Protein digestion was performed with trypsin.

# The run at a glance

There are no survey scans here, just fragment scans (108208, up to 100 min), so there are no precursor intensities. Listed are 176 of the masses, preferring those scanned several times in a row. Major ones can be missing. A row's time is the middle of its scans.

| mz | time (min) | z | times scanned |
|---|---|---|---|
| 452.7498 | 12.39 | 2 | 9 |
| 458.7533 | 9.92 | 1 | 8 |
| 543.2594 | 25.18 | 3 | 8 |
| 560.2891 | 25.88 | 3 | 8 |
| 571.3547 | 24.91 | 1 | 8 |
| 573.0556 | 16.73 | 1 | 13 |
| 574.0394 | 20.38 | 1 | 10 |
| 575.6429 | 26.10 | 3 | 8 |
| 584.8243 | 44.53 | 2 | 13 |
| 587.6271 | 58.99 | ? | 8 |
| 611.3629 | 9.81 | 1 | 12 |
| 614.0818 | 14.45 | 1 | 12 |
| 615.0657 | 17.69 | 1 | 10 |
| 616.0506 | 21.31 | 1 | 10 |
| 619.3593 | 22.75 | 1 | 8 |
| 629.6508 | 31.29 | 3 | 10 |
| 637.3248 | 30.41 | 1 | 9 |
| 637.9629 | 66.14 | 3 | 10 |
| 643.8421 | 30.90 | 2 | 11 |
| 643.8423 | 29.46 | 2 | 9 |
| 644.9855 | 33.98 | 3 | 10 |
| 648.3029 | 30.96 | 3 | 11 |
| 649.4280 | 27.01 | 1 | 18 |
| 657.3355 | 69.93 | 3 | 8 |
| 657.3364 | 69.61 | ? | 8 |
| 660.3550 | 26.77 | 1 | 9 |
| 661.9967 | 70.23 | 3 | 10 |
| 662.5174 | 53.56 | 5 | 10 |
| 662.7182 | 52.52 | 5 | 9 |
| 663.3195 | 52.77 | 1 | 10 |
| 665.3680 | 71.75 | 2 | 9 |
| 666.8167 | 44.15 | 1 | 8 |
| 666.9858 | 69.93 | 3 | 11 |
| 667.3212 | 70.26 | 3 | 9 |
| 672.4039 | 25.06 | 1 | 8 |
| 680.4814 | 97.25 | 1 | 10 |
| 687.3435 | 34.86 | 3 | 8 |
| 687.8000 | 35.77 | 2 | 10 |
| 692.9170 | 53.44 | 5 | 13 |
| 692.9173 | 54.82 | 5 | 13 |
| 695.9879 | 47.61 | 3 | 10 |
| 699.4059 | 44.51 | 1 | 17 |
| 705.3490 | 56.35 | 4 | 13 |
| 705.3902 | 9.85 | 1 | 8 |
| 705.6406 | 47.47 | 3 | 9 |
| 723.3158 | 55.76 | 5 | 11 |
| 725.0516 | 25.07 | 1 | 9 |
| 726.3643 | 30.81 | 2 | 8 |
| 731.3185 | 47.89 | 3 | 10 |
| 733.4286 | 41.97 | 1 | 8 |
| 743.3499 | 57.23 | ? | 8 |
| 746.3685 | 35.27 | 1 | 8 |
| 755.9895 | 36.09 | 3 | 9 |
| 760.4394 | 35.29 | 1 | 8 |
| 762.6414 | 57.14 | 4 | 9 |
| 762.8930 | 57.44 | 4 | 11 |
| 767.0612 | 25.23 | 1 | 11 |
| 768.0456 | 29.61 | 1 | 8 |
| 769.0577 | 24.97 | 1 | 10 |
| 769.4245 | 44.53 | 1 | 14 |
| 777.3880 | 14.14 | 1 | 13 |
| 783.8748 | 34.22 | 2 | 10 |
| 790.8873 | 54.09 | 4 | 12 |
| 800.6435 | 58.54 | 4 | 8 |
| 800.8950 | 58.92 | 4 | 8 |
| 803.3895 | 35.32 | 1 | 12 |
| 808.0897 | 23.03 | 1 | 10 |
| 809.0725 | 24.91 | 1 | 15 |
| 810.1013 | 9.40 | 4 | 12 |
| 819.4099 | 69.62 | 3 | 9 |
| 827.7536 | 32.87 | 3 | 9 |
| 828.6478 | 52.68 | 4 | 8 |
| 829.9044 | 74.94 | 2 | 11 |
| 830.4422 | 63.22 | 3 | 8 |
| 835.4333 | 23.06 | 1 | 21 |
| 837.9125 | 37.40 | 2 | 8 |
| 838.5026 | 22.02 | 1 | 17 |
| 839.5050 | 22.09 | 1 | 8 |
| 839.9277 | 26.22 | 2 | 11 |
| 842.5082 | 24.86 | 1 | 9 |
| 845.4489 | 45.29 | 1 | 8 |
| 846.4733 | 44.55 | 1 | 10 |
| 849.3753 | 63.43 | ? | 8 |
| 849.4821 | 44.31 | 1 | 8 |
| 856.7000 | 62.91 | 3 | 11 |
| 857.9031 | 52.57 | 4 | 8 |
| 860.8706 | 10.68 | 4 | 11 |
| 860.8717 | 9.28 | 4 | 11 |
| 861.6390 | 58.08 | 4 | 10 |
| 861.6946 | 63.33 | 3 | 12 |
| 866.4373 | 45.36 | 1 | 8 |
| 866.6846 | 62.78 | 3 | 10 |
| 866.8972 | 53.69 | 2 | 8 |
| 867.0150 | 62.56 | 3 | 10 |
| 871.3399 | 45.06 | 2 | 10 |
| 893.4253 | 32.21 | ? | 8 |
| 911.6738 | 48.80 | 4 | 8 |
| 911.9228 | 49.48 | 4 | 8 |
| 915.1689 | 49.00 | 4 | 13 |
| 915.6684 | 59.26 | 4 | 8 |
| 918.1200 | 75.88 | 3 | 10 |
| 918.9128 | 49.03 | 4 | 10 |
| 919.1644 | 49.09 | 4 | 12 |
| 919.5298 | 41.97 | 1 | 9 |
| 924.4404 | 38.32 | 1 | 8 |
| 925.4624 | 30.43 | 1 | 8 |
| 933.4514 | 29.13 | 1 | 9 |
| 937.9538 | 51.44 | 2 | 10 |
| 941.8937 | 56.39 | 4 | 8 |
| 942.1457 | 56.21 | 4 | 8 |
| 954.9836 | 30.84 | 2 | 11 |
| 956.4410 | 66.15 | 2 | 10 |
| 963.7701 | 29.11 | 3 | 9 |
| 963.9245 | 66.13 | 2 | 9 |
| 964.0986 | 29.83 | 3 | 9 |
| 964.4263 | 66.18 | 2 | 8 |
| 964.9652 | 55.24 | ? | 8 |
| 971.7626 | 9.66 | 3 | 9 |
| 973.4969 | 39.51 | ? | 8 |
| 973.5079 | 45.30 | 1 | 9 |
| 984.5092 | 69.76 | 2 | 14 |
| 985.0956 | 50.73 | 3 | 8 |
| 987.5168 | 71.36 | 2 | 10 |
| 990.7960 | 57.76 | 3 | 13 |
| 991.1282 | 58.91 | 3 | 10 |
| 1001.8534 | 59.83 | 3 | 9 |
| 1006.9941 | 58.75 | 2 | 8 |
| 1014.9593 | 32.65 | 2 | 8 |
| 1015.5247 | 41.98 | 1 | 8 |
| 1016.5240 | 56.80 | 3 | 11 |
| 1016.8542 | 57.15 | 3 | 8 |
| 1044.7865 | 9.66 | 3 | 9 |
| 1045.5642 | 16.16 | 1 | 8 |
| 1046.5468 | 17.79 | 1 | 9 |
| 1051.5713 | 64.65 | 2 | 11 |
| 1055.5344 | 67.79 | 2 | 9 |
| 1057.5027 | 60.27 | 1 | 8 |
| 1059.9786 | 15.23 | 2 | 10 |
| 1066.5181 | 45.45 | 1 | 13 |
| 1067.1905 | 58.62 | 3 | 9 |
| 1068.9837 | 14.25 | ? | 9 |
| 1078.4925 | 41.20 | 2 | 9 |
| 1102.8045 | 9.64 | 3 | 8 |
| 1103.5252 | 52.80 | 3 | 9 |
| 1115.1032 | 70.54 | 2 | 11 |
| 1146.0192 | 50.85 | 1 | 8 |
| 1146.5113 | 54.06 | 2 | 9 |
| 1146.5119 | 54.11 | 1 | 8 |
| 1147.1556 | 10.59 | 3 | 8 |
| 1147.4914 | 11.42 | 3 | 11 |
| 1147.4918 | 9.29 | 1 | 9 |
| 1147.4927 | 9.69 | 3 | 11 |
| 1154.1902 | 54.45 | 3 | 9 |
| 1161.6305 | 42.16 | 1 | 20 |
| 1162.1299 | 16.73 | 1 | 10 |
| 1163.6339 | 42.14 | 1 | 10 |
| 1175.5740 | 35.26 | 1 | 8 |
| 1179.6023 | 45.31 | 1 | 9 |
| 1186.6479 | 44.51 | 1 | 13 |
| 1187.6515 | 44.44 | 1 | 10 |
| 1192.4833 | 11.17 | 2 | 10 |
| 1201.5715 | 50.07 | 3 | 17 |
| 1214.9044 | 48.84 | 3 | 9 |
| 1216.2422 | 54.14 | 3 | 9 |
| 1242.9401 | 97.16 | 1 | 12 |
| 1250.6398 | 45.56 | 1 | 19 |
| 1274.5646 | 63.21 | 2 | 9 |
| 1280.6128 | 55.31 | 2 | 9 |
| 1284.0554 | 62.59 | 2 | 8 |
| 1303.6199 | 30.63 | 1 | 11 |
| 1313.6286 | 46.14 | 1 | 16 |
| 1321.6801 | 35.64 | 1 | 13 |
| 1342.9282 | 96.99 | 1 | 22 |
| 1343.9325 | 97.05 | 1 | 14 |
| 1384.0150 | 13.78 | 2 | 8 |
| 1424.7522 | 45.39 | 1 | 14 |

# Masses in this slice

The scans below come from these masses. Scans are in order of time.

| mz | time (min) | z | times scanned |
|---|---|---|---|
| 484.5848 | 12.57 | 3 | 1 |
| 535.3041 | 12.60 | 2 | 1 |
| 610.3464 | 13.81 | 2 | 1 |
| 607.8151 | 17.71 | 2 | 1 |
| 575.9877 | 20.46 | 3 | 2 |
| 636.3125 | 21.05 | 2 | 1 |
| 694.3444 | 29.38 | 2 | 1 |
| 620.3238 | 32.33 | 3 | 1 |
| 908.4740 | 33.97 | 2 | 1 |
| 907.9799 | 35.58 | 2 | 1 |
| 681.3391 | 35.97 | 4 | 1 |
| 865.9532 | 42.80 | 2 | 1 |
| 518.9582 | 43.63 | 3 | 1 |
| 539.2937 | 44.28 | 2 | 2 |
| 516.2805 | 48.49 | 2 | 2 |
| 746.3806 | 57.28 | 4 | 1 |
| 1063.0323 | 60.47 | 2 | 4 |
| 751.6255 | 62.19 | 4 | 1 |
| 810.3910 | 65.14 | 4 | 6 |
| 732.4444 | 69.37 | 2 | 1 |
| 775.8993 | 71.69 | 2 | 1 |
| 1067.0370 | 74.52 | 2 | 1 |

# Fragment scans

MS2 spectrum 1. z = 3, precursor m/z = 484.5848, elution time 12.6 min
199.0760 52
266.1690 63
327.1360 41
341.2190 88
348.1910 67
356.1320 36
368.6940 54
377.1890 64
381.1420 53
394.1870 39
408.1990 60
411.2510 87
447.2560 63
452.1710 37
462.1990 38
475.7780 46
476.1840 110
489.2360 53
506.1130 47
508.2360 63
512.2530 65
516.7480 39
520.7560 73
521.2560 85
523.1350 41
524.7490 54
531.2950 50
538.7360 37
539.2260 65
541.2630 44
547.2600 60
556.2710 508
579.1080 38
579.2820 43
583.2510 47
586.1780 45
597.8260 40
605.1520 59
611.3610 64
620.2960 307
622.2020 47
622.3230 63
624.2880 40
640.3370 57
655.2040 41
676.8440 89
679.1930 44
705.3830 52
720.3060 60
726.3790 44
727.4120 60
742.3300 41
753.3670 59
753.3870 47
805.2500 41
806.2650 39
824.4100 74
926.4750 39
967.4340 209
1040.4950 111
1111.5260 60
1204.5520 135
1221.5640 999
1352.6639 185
Best candidate: VLQADTAGGHAFHK (fairly confident)
Interpreted peaks:
y7	753.3870
y7^2	377.1890
y8	824.4100
y10	1040.4950
y10^2	520.7560
y11	1111.5260
y11^2	556.2710
y12^2	620.2960
y13	1352.6639
y13^2	676.8440
b3	341.2190
y11-H2O^2	547.2600
y12-H2O	1221.5640
prec^2	726.3790
y10^2+i	521.2560

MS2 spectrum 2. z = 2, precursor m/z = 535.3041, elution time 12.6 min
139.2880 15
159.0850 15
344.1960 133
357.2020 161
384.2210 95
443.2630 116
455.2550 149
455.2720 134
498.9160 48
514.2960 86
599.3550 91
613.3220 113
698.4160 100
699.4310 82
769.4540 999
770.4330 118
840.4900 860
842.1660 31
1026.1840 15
Best candidate: TQAAVAAAAAPK (fairly confident)
Interpreted peaks:
y8	698.4160
y9	769.4540
y10	840.4900
b7	613.3220

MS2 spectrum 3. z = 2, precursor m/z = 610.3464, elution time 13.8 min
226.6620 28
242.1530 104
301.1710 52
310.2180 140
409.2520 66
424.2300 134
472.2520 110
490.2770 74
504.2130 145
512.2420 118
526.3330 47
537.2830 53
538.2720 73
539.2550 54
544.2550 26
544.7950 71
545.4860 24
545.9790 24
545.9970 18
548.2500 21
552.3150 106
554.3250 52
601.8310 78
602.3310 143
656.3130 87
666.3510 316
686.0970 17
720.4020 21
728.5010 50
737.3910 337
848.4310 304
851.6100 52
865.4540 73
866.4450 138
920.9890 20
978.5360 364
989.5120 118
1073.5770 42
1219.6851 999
Best candidate: LQLQAGGNKYK (confident)
Interpreted peaks:
y4	552.3150
y6	666.3510
y7	737.3910
y8	865.4540
y9	978.5360
b2	242.1530
b5	554.3250
b10	1073.5770
b10^2	537.2830
y8-NH3	848.4310
a5	526.3330
prec-NH3^2	601.8310
prec	1219.6851

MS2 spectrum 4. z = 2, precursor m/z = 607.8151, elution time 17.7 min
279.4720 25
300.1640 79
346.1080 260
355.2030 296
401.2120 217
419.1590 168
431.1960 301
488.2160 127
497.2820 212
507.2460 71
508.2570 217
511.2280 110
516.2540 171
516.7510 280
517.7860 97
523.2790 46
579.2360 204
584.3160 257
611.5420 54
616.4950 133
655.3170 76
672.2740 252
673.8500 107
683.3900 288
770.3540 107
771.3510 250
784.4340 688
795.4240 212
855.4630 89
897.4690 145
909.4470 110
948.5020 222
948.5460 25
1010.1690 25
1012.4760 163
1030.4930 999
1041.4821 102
Best candidate: AIDMTVSHVNK (confident)
Interpreted peaks:
y4	497.2820
y5	584.3160
y6	683.3900
y7	784.4340
y9	1030.4930
b4	431.1960
y8-H2O	897.4690
y9-H2O	1012.4760
y9-NH3^2	507.2460

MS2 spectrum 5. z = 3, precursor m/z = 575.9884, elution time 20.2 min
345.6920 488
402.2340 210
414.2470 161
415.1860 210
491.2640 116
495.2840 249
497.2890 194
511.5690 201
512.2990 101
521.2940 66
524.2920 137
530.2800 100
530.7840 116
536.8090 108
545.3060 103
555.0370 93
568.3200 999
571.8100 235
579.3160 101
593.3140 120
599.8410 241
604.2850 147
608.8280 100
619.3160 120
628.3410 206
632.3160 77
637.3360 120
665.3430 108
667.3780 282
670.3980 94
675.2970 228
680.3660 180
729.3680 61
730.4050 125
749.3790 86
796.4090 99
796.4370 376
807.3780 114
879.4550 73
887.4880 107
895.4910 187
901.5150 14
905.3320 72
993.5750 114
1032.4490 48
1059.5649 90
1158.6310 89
Best candidate: LREHTPPVEVGPAAPR (fairly confident)
Interpreted peaks:
y4	414.2470
y6	568.3200
y7	667.3780
y8	796.4370
y9	895.4910
y11^2	545.3060
b5	637.3360
b9	1059.5649
b9^2	530.2800
b10	1158.6310
int. PPVEVG	579.3160
b9^2+i	530.7840

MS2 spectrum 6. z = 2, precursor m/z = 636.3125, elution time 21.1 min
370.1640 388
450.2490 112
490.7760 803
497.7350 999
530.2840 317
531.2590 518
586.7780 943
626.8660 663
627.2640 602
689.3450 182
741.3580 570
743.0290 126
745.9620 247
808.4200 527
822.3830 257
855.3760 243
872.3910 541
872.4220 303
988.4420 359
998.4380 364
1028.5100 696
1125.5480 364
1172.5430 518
Best candidate: VGKDMQYFGAR (fairly confident)
Interpreted peaks:
y4	450.2490
y6	741.3580
y7	872.4220
y10	1172.5430
y10^2	586.7780
b5	531.2590
b7	822.3830
y7-NH3	855.3760

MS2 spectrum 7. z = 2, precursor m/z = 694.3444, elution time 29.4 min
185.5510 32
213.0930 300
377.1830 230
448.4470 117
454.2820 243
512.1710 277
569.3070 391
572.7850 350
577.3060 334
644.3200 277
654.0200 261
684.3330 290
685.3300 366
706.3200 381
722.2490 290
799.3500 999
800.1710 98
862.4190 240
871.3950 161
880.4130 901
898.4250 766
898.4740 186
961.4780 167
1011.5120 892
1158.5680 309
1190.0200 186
Best candidate: TQFIVDDN[Deamidated]GHLK (confident)
Interpreted peaks:
y4	454.2820
y5	569.3070
y6	684.3330
y7	799.3500
y8	898.4250
y9	1011.5120
y10	1158.5680
b3	377.1830
y8-H2O	880.4130
prec-H2O^2	685.3300

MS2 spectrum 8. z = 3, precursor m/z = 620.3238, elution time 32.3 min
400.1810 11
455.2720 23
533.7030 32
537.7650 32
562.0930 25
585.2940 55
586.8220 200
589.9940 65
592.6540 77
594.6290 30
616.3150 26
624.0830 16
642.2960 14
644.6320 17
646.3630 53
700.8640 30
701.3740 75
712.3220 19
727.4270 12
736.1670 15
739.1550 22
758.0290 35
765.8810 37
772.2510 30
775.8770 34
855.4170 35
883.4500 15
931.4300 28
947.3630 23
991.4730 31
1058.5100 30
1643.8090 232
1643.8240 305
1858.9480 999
Best candidate: SKGGELDPAVC[Carbamidomethyl]VDSLRR (fairly confident)
Interpreted peaks:
y5	646.3630
y10^2	586.8220
y12^2	700.8640
y15	1643.8240
b9	855.4170
y6-H2O	727.4270
prec	1858.9480
int. PAVC[Carbamidomethyl]VD	642.2960

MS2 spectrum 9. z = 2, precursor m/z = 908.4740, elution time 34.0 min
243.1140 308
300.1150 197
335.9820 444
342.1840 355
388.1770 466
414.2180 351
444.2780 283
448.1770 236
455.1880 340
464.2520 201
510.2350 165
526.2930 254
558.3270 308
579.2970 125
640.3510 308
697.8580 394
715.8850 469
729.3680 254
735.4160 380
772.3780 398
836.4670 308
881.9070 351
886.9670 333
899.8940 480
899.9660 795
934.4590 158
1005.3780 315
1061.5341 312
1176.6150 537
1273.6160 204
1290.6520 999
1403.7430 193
Best candidate: NQVALNPQN[Deamidated]TVFDAKR (tentative) or NQVALNPQ[Deamidated]NTVFDAKR (doubtful)
Interpreted peaks (top candidate):
y6	735.4160
y7	836.4670
y10	1176.6150
y11	1290.6520
y12	1403.7430
b2	243.1140
b3	342.1840
b5	526.2930
b6	640.3510
y8-NH3	934.4590
y9-H2O	1061.5341
y11-NH3	1273.6160
y13-NH3^2	729.3680
prec-NH3^2	899.9660

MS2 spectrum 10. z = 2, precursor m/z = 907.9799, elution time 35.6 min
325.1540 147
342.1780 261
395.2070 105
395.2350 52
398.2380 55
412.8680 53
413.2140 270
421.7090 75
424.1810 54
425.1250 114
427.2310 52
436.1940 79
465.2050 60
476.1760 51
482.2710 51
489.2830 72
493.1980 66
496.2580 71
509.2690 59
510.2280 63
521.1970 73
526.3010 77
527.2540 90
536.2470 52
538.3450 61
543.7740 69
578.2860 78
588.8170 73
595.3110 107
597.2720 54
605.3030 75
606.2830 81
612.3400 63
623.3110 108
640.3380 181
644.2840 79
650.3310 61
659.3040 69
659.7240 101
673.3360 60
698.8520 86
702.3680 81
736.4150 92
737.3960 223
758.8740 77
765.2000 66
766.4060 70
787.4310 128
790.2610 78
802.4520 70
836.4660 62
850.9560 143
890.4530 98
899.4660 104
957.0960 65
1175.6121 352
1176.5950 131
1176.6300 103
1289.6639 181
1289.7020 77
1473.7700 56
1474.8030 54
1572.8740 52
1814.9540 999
Best candidate: NQVALNPQNTVFDAKR (confident)
Interpreted peaks:
y4	489.2830
y7	836.4660
y10	1175.6121
y11	1289.6639
y13	1473.7700
y14	1572.8740
y15^2	850.9560
b3	342.1780
b4	413.2140
b5	526.3010
b6	640.3380
b7	737.3960
b3-NH3	325.1540
b4-H2O	395.2070
b5-NH3	509.2690
b6-NH3	623.3110
prec-NH3^2	899.4660
prec	1814.9540
int. VALN	398.2380

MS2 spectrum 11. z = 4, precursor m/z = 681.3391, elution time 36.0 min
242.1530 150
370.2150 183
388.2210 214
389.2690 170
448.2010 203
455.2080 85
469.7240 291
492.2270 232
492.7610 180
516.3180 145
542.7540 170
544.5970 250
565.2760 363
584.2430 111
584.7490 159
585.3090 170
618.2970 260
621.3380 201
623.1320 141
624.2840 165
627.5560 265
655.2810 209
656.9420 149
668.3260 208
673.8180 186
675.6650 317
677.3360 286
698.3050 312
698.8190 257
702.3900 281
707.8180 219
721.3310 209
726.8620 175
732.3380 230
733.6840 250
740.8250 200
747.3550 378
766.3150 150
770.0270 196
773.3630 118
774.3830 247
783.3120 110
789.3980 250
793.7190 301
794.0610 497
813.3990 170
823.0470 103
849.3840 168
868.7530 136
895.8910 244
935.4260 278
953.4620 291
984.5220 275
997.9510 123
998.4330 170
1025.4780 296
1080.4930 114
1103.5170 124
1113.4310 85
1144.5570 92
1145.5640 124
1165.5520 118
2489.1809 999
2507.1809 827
Best candidate: TLQAIQYHAEHGEVC[Carbamidomethyl]PANWKPGSK isolated at M+1 (fairly confident)
Interpreted peaks:
y4	388.2210
y5	516.3180
y6	702.3900
y9	984.5220
y9^2	492.7610
y10	1144.5570
y19^3	732.3380
y20^3	770.0270
y21^3	793.7190
y22	2507.1809
y22^4	627.5560
b14^2	789.3980
b17^2	953.4620
b19^2	1103.5170
y4-H2O	370.2150
y18-NH3^2	1025.4780
y20-H2O^2	1145.5640
y22-H2O	2489.1809

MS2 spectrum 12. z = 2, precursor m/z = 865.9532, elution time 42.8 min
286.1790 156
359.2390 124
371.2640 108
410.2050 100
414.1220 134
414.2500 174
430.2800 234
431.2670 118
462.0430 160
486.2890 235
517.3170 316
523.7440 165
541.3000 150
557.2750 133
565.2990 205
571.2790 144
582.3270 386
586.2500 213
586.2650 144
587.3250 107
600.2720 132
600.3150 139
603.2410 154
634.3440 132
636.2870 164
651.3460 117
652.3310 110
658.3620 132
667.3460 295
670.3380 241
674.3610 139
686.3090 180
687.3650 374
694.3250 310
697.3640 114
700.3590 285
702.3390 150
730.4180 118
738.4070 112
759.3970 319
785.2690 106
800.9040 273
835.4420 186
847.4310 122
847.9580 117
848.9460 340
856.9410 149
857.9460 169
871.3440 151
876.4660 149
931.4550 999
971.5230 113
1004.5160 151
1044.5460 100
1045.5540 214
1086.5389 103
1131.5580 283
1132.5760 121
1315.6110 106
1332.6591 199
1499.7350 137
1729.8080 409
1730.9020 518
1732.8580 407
Best candidate: LTLASNSLGNDGASALAR (confident)
Interpreted peaks:
y3	359.2390
y4	430.2800
y5	517.3170
y10	931.4550
y11	1044.5460
y12	1131.5580
y14	1332.6591
y15^2	702.3390
b5	486.2890
b7	687.3650
b10	971.5230
b11	1086.5389
y12-H2O^2	557.2750
y14-NH3	1315.6110
y16-NH3	1499.7350
y17-NH3^2	800.9040
b6-H2O	582.3270
b7-NH3	670.3380
prec-H2O^2	856.9410
prec	1730.9020

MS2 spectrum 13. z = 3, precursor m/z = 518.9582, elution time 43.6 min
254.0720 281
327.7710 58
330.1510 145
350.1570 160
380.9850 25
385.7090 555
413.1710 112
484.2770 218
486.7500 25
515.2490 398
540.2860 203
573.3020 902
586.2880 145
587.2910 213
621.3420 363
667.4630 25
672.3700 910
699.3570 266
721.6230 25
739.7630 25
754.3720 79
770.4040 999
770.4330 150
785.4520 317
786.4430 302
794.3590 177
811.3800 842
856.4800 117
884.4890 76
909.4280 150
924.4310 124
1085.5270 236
Best candidate: KEAADALALVTAEPR (fairly confident)
Interpreted peaks:
y5	573.3020
y6	672.3700
y7	785.4520
y8	856.4800
b5	515.2490
b6	586.2880
b7	699.3570
b8	770.4040
b8^2	385.7090

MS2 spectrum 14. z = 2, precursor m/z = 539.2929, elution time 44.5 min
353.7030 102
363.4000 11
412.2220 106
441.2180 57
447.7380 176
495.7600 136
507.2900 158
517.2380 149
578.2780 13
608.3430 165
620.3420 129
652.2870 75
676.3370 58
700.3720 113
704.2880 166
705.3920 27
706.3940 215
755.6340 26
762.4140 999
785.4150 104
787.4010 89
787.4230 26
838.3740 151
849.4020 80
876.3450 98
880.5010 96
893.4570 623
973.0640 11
Best candidate: ALMGPTNVFK (confident)
Interpreted peaks:
y4	507.2900
y5	608.3430
y6	705.3920
y7	762.4140
y8	893.4570
int. PTNV	412.2220

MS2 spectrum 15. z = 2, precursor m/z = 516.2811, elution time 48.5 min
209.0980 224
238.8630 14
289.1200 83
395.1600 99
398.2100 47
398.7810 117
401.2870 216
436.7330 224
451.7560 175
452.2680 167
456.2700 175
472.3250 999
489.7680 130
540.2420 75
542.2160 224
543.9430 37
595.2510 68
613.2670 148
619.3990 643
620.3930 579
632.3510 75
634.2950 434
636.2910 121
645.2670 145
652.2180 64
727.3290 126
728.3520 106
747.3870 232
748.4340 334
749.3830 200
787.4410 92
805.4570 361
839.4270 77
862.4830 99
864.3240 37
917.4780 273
Best candidate: EPGEFALLR (confident)
Interpreted peaks:
y3	401.2870
y4	472.3250
y5	619.3990
y6	748.4340
y7	805.4570
y8^2	451.7560
y7-H2O	787.4410
b4-H2O	395.1600
b6-H2O	613.2670
b8-H2O	839.4270

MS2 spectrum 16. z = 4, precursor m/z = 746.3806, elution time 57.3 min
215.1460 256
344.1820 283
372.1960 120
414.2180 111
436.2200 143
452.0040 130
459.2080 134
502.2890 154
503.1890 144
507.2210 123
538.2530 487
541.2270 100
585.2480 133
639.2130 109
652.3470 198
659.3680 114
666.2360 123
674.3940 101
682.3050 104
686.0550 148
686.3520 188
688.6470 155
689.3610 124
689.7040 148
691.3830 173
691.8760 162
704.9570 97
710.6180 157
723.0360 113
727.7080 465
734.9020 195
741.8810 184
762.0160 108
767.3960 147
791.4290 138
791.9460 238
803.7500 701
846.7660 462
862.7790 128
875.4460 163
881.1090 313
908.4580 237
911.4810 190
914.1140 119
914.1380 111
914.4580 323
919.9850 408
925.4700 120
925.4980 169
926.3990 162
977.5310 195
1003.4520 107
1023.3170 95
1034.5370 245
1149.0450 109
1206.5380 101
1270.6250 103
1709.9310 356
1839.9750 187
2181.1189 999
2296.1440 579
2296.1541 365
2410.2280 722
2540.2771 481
Best candidate: ELTTEIDN[Deamidated]NIEQISSYKSEITELRR (leaning) or ELTTEIDNN[Deamidated]IEQISSYKSEITELRR (doubtful)
Interpreted peaks (top candidate):
y5	674.3940
y8^2	502.2890
y11^2	691.3830
y12^2	734.9020
y13^2	791.4290
y14	1709.9310
y15^2	919.9850
y17^3	689.3610
y18	2181.1189
y18^3	727.7080
y19	2296.1440
y20^3	803.7500
y21^3	846.7660
y23^3	914.1380
b3	344.1820
y15-NH3^2	911.4810
prec-H2O^4	741.8810
int. TEID	459.2080

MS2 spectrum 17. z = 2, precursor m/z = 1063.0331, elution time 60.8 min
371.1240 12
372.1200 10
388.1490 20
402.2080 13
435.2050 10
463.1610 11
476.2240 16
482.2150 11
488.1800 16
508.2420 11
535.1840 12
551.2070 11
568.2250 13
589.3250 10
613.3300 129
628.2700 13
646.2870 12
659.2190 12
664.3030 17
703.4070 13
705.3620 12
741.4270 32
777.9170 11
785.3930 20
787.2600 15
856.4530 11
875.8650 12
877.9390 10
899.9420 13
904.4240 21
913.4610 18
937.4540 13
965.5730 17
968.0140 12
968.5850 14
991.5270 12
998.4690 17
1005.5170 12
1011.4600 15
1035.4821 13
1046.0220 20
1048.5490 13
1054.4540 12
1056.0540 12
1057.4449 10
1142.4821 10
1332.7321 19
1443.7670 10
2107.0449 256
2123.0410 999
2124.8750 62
Best candidate: GLRERM[Oxidation]GPSYC[Carbamidomethyl]LPPTFPK isolated at M+3 (tentative) or GLRERMGP[Oxidation]SYC[Carbamidomethyl]LPPTFPK isolated at M+3 (doubtful)
Interpreted peaks (top candidate):
y5	589.3250
b8	913.4610

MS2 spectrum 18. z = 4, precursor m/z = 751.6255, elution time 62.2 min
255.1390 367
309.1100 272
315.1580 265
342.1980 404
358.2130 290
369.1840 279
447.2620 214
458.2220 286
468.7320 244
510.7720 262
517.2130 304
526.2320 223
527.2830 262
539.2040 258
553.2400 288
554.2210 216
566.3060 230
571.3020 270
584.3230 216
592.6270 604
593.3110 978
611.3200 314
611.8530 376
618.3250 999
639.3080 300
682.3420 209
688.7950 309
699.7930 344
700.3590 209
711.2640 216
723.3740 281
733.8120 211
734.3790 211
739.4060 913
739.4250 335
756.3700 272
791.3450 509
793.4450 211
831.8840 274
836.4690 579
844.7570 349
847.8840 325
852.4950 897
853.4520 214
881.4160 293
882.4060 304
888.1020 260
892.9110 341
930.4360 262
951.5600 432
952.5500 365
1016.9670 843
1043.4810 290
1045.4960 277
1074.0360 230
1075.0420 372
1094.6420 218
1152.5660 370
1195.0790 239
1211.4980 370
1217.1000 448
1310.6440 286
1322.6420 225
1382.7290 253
Best candidate: IGTAEVESALTEHPDC[Carbamidomethyl]AEAAVIGVDHALK (fairly confident)
Interpreted peaks:
y7	739.4060
y8	852.4950
y9	951.5600
y12^2	611.8530
y22^2	1152.5660
y23^2	1217.1000
y24^3	844.7570
b6	571.3020
b7	700.3590
y25-NH3^2	1322.6420
b7-H2O	682.3420
b17-H2O^2	882.4060

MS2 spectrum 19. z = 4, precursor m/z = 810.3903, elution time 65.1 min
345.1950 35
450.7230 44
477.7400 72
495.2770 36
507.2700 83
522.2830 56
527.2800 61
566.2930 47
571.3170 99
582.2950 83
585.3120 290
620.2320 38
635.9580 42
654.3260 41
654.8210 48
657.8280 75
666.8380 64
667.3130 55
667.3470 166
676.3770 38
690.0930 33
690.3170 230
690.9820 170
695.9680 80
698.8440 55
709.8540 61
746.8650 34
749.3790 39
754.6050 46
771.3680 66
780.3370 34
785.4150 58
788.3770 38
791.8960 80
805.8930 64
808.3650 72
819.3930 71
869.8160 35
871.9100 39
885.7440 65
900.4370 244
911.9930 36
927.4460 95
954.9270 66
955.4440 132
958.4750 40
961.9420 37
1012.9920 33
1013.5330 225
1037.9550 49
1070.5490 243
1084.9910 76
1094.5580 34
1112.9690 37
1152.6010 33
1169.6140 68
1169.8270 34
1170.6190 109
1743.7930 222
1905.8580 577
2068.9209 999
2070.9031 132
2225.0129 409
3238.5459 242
Best candidate: no confident match

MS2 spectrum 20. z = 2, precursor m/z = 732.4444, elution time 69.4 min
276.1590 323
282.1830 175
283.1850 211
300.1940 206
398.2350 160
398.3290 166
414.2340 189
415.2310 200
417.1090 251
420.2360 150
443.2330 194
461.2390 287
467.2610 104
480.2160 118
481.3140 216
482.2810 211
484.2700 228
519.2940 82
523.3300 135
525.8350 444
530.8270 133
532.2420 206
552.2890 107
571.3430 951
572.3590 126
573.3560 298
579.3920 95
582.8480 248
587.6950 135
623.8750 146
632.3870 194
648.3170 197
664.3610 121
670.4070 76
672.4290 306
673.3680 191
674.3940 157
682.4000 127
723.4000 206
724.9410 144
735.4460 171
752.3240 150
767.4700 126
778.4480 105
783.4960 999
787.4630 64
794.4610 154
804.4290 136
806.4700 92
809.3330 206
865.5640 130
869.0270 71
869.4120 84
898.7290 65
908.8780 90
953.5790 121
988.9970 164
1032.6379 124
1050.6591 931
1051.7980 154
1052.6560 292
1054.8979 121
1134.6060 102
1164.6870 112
Best candidate: VTVNPGLLVPLDVK (fairly confident)
Interpreted peaks:
y5	571.3430
y6	670.4070
y7	783.4960
y10	1050.6591
y10^2	525.8350
y11	1164.6870
y11^2	582.8480
y12^2	632.3870
b3	300.1940
b4	414.2340
y10-H2O	1032.6379
y12-NH3^2	623.8750
y13-NH3^2	674.3940
b3-H2O	282.1830
b7-NH3	664.3610

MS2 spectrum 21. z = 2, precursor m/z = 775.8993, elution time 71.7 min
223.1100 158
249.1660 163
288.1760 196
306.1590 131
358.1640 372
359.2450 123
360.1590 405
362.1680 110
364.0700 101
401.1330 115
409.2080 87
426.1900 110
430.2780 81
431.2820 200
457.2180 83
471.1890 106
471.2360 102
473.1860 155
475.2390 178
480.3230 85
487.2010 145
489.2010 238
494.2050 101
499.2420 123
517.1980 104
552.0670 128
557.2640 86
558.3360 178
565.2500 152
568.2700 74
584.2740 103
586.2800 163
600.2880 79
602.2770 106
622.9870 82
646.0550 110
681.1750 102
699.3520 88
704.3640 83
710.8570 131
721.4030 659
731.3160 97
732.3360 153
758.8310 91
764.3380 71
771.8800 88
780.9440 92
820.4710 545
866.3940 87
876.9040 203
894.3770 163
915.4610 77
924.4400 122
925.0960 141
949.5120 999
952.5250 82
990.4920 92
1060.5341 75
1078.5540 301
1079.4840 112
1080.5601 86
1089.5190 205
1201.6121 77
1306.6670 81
Best candidate: LMDLEEVYQAALR (confident)
Interpreted peaks:
y3	359.2450
y4	430.2780
y5	558.3360
y6	721.4030
y7	820.4710
y8	949.5120
y9	1078.5540
y11	1306.6670
b3	360.1590
y9-H2O	1060.5341
b5-H2O	584.2740
int. DLE	358.1640
int. DLEE	487.2010
int. MDLE	489.2010

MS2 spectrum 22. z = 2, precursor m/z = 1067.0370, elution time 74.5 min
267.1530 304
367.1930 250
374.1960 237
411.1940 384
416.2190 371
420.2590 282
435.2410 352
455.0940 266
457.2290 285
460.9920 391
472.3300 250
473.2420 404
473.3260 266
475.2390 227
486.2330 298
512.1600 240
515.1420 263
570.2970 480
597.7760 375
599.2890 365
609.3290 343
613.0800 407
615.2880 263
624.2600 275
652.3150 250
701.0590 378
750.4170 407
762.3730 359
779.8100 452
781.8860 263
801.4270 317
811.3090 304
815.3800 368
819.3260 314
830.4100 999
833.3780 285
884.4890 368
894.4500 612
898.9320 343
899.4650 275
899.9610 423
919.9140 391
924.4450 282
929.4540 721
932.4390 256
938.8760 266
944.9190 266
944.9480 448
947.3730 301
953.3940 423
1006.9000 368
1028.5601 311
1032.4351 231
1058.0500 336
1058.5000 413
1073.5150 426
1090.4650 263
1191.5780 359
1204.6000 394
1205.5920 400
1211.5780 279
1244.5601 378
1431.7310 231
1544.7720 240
Best candidate: MLLDPMGGIVMTNDGN[Deamidated]AILR isolated at M+1 (doubtful) or MLLDPMGGIVMTN[Deamidated]DGNAILR isolated at M+1 (doubtful)
Interpreted peaks (top candidate):
y4	472.3300
y11	1204.6000
y14	1431.7310
y15^2	781.8860
y16^2	830.4100
b4	473.2420
b5	570.2970
b8	815.3800
y15-H2O	1544.7720

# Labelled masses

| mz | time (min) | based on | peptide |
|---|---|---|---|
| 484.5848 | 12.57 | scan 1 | VLQADTAGGHAFHK |
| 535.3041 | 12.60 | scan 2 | TQAAVAAAAAPK |
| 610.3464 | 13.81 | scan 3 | LQLQAGGNKYK |
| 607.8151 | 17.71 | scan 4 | AIDMTVSHVNK |
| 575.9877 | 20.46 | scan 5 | LREHTPPVEVGPAAPR |
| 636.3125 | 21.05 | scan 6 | VGKDMQYFGAR |
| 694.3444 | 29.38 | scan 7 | TQFIVDDN[Deamidated]GHLK |
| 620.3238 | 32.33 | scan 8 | SKGGELDPAVC[Carbamidomethyl]VDSLRR |
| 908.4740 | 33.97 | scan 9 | NQVALNPQN[Deamidated]TVFDAKR (site uncertain) |
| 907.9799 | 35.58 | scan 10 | NQVALNPQNTVFDAKR |
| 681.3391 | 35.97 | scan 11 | TLQAIQYHAEHGEVC[Carbamidomethyl]PANWKPGSK isolated at M+1 |
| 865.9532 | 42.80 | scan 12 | LTLASNSLGNDGASALAR |
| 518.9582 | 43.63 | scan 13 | KEAADALALVTAEPR |
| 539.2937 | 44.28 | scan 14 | ALMGPTNVFK |
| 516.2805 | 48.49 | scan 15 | EPGEFALLR |
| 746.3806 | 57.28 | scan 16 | ELTTEIDN[Deamidated]NIEQISSYKSEITELRR (site uncertain) |
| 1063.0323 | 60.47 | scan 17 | GLRERM[Oxidation]GPSYC[Carbamidomethyl]LPPTFPK isolated at M+3 (only a guess) |
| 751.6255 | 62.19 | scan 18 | IGTAEVESALTEHPDC[Carbamidomethyl]AEAAVIGVDHALK |
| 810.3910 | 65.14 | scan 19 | unknown |
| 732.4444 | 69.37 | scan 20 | VTVNPGLLVPLDVK |
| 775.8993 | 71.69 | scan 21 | LMDLEEVYQAALR |
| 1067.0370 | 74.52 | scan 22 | MLLDPMGGIVMTNDGN[Deamidated]AILR isolated at M+1 (only a guess) |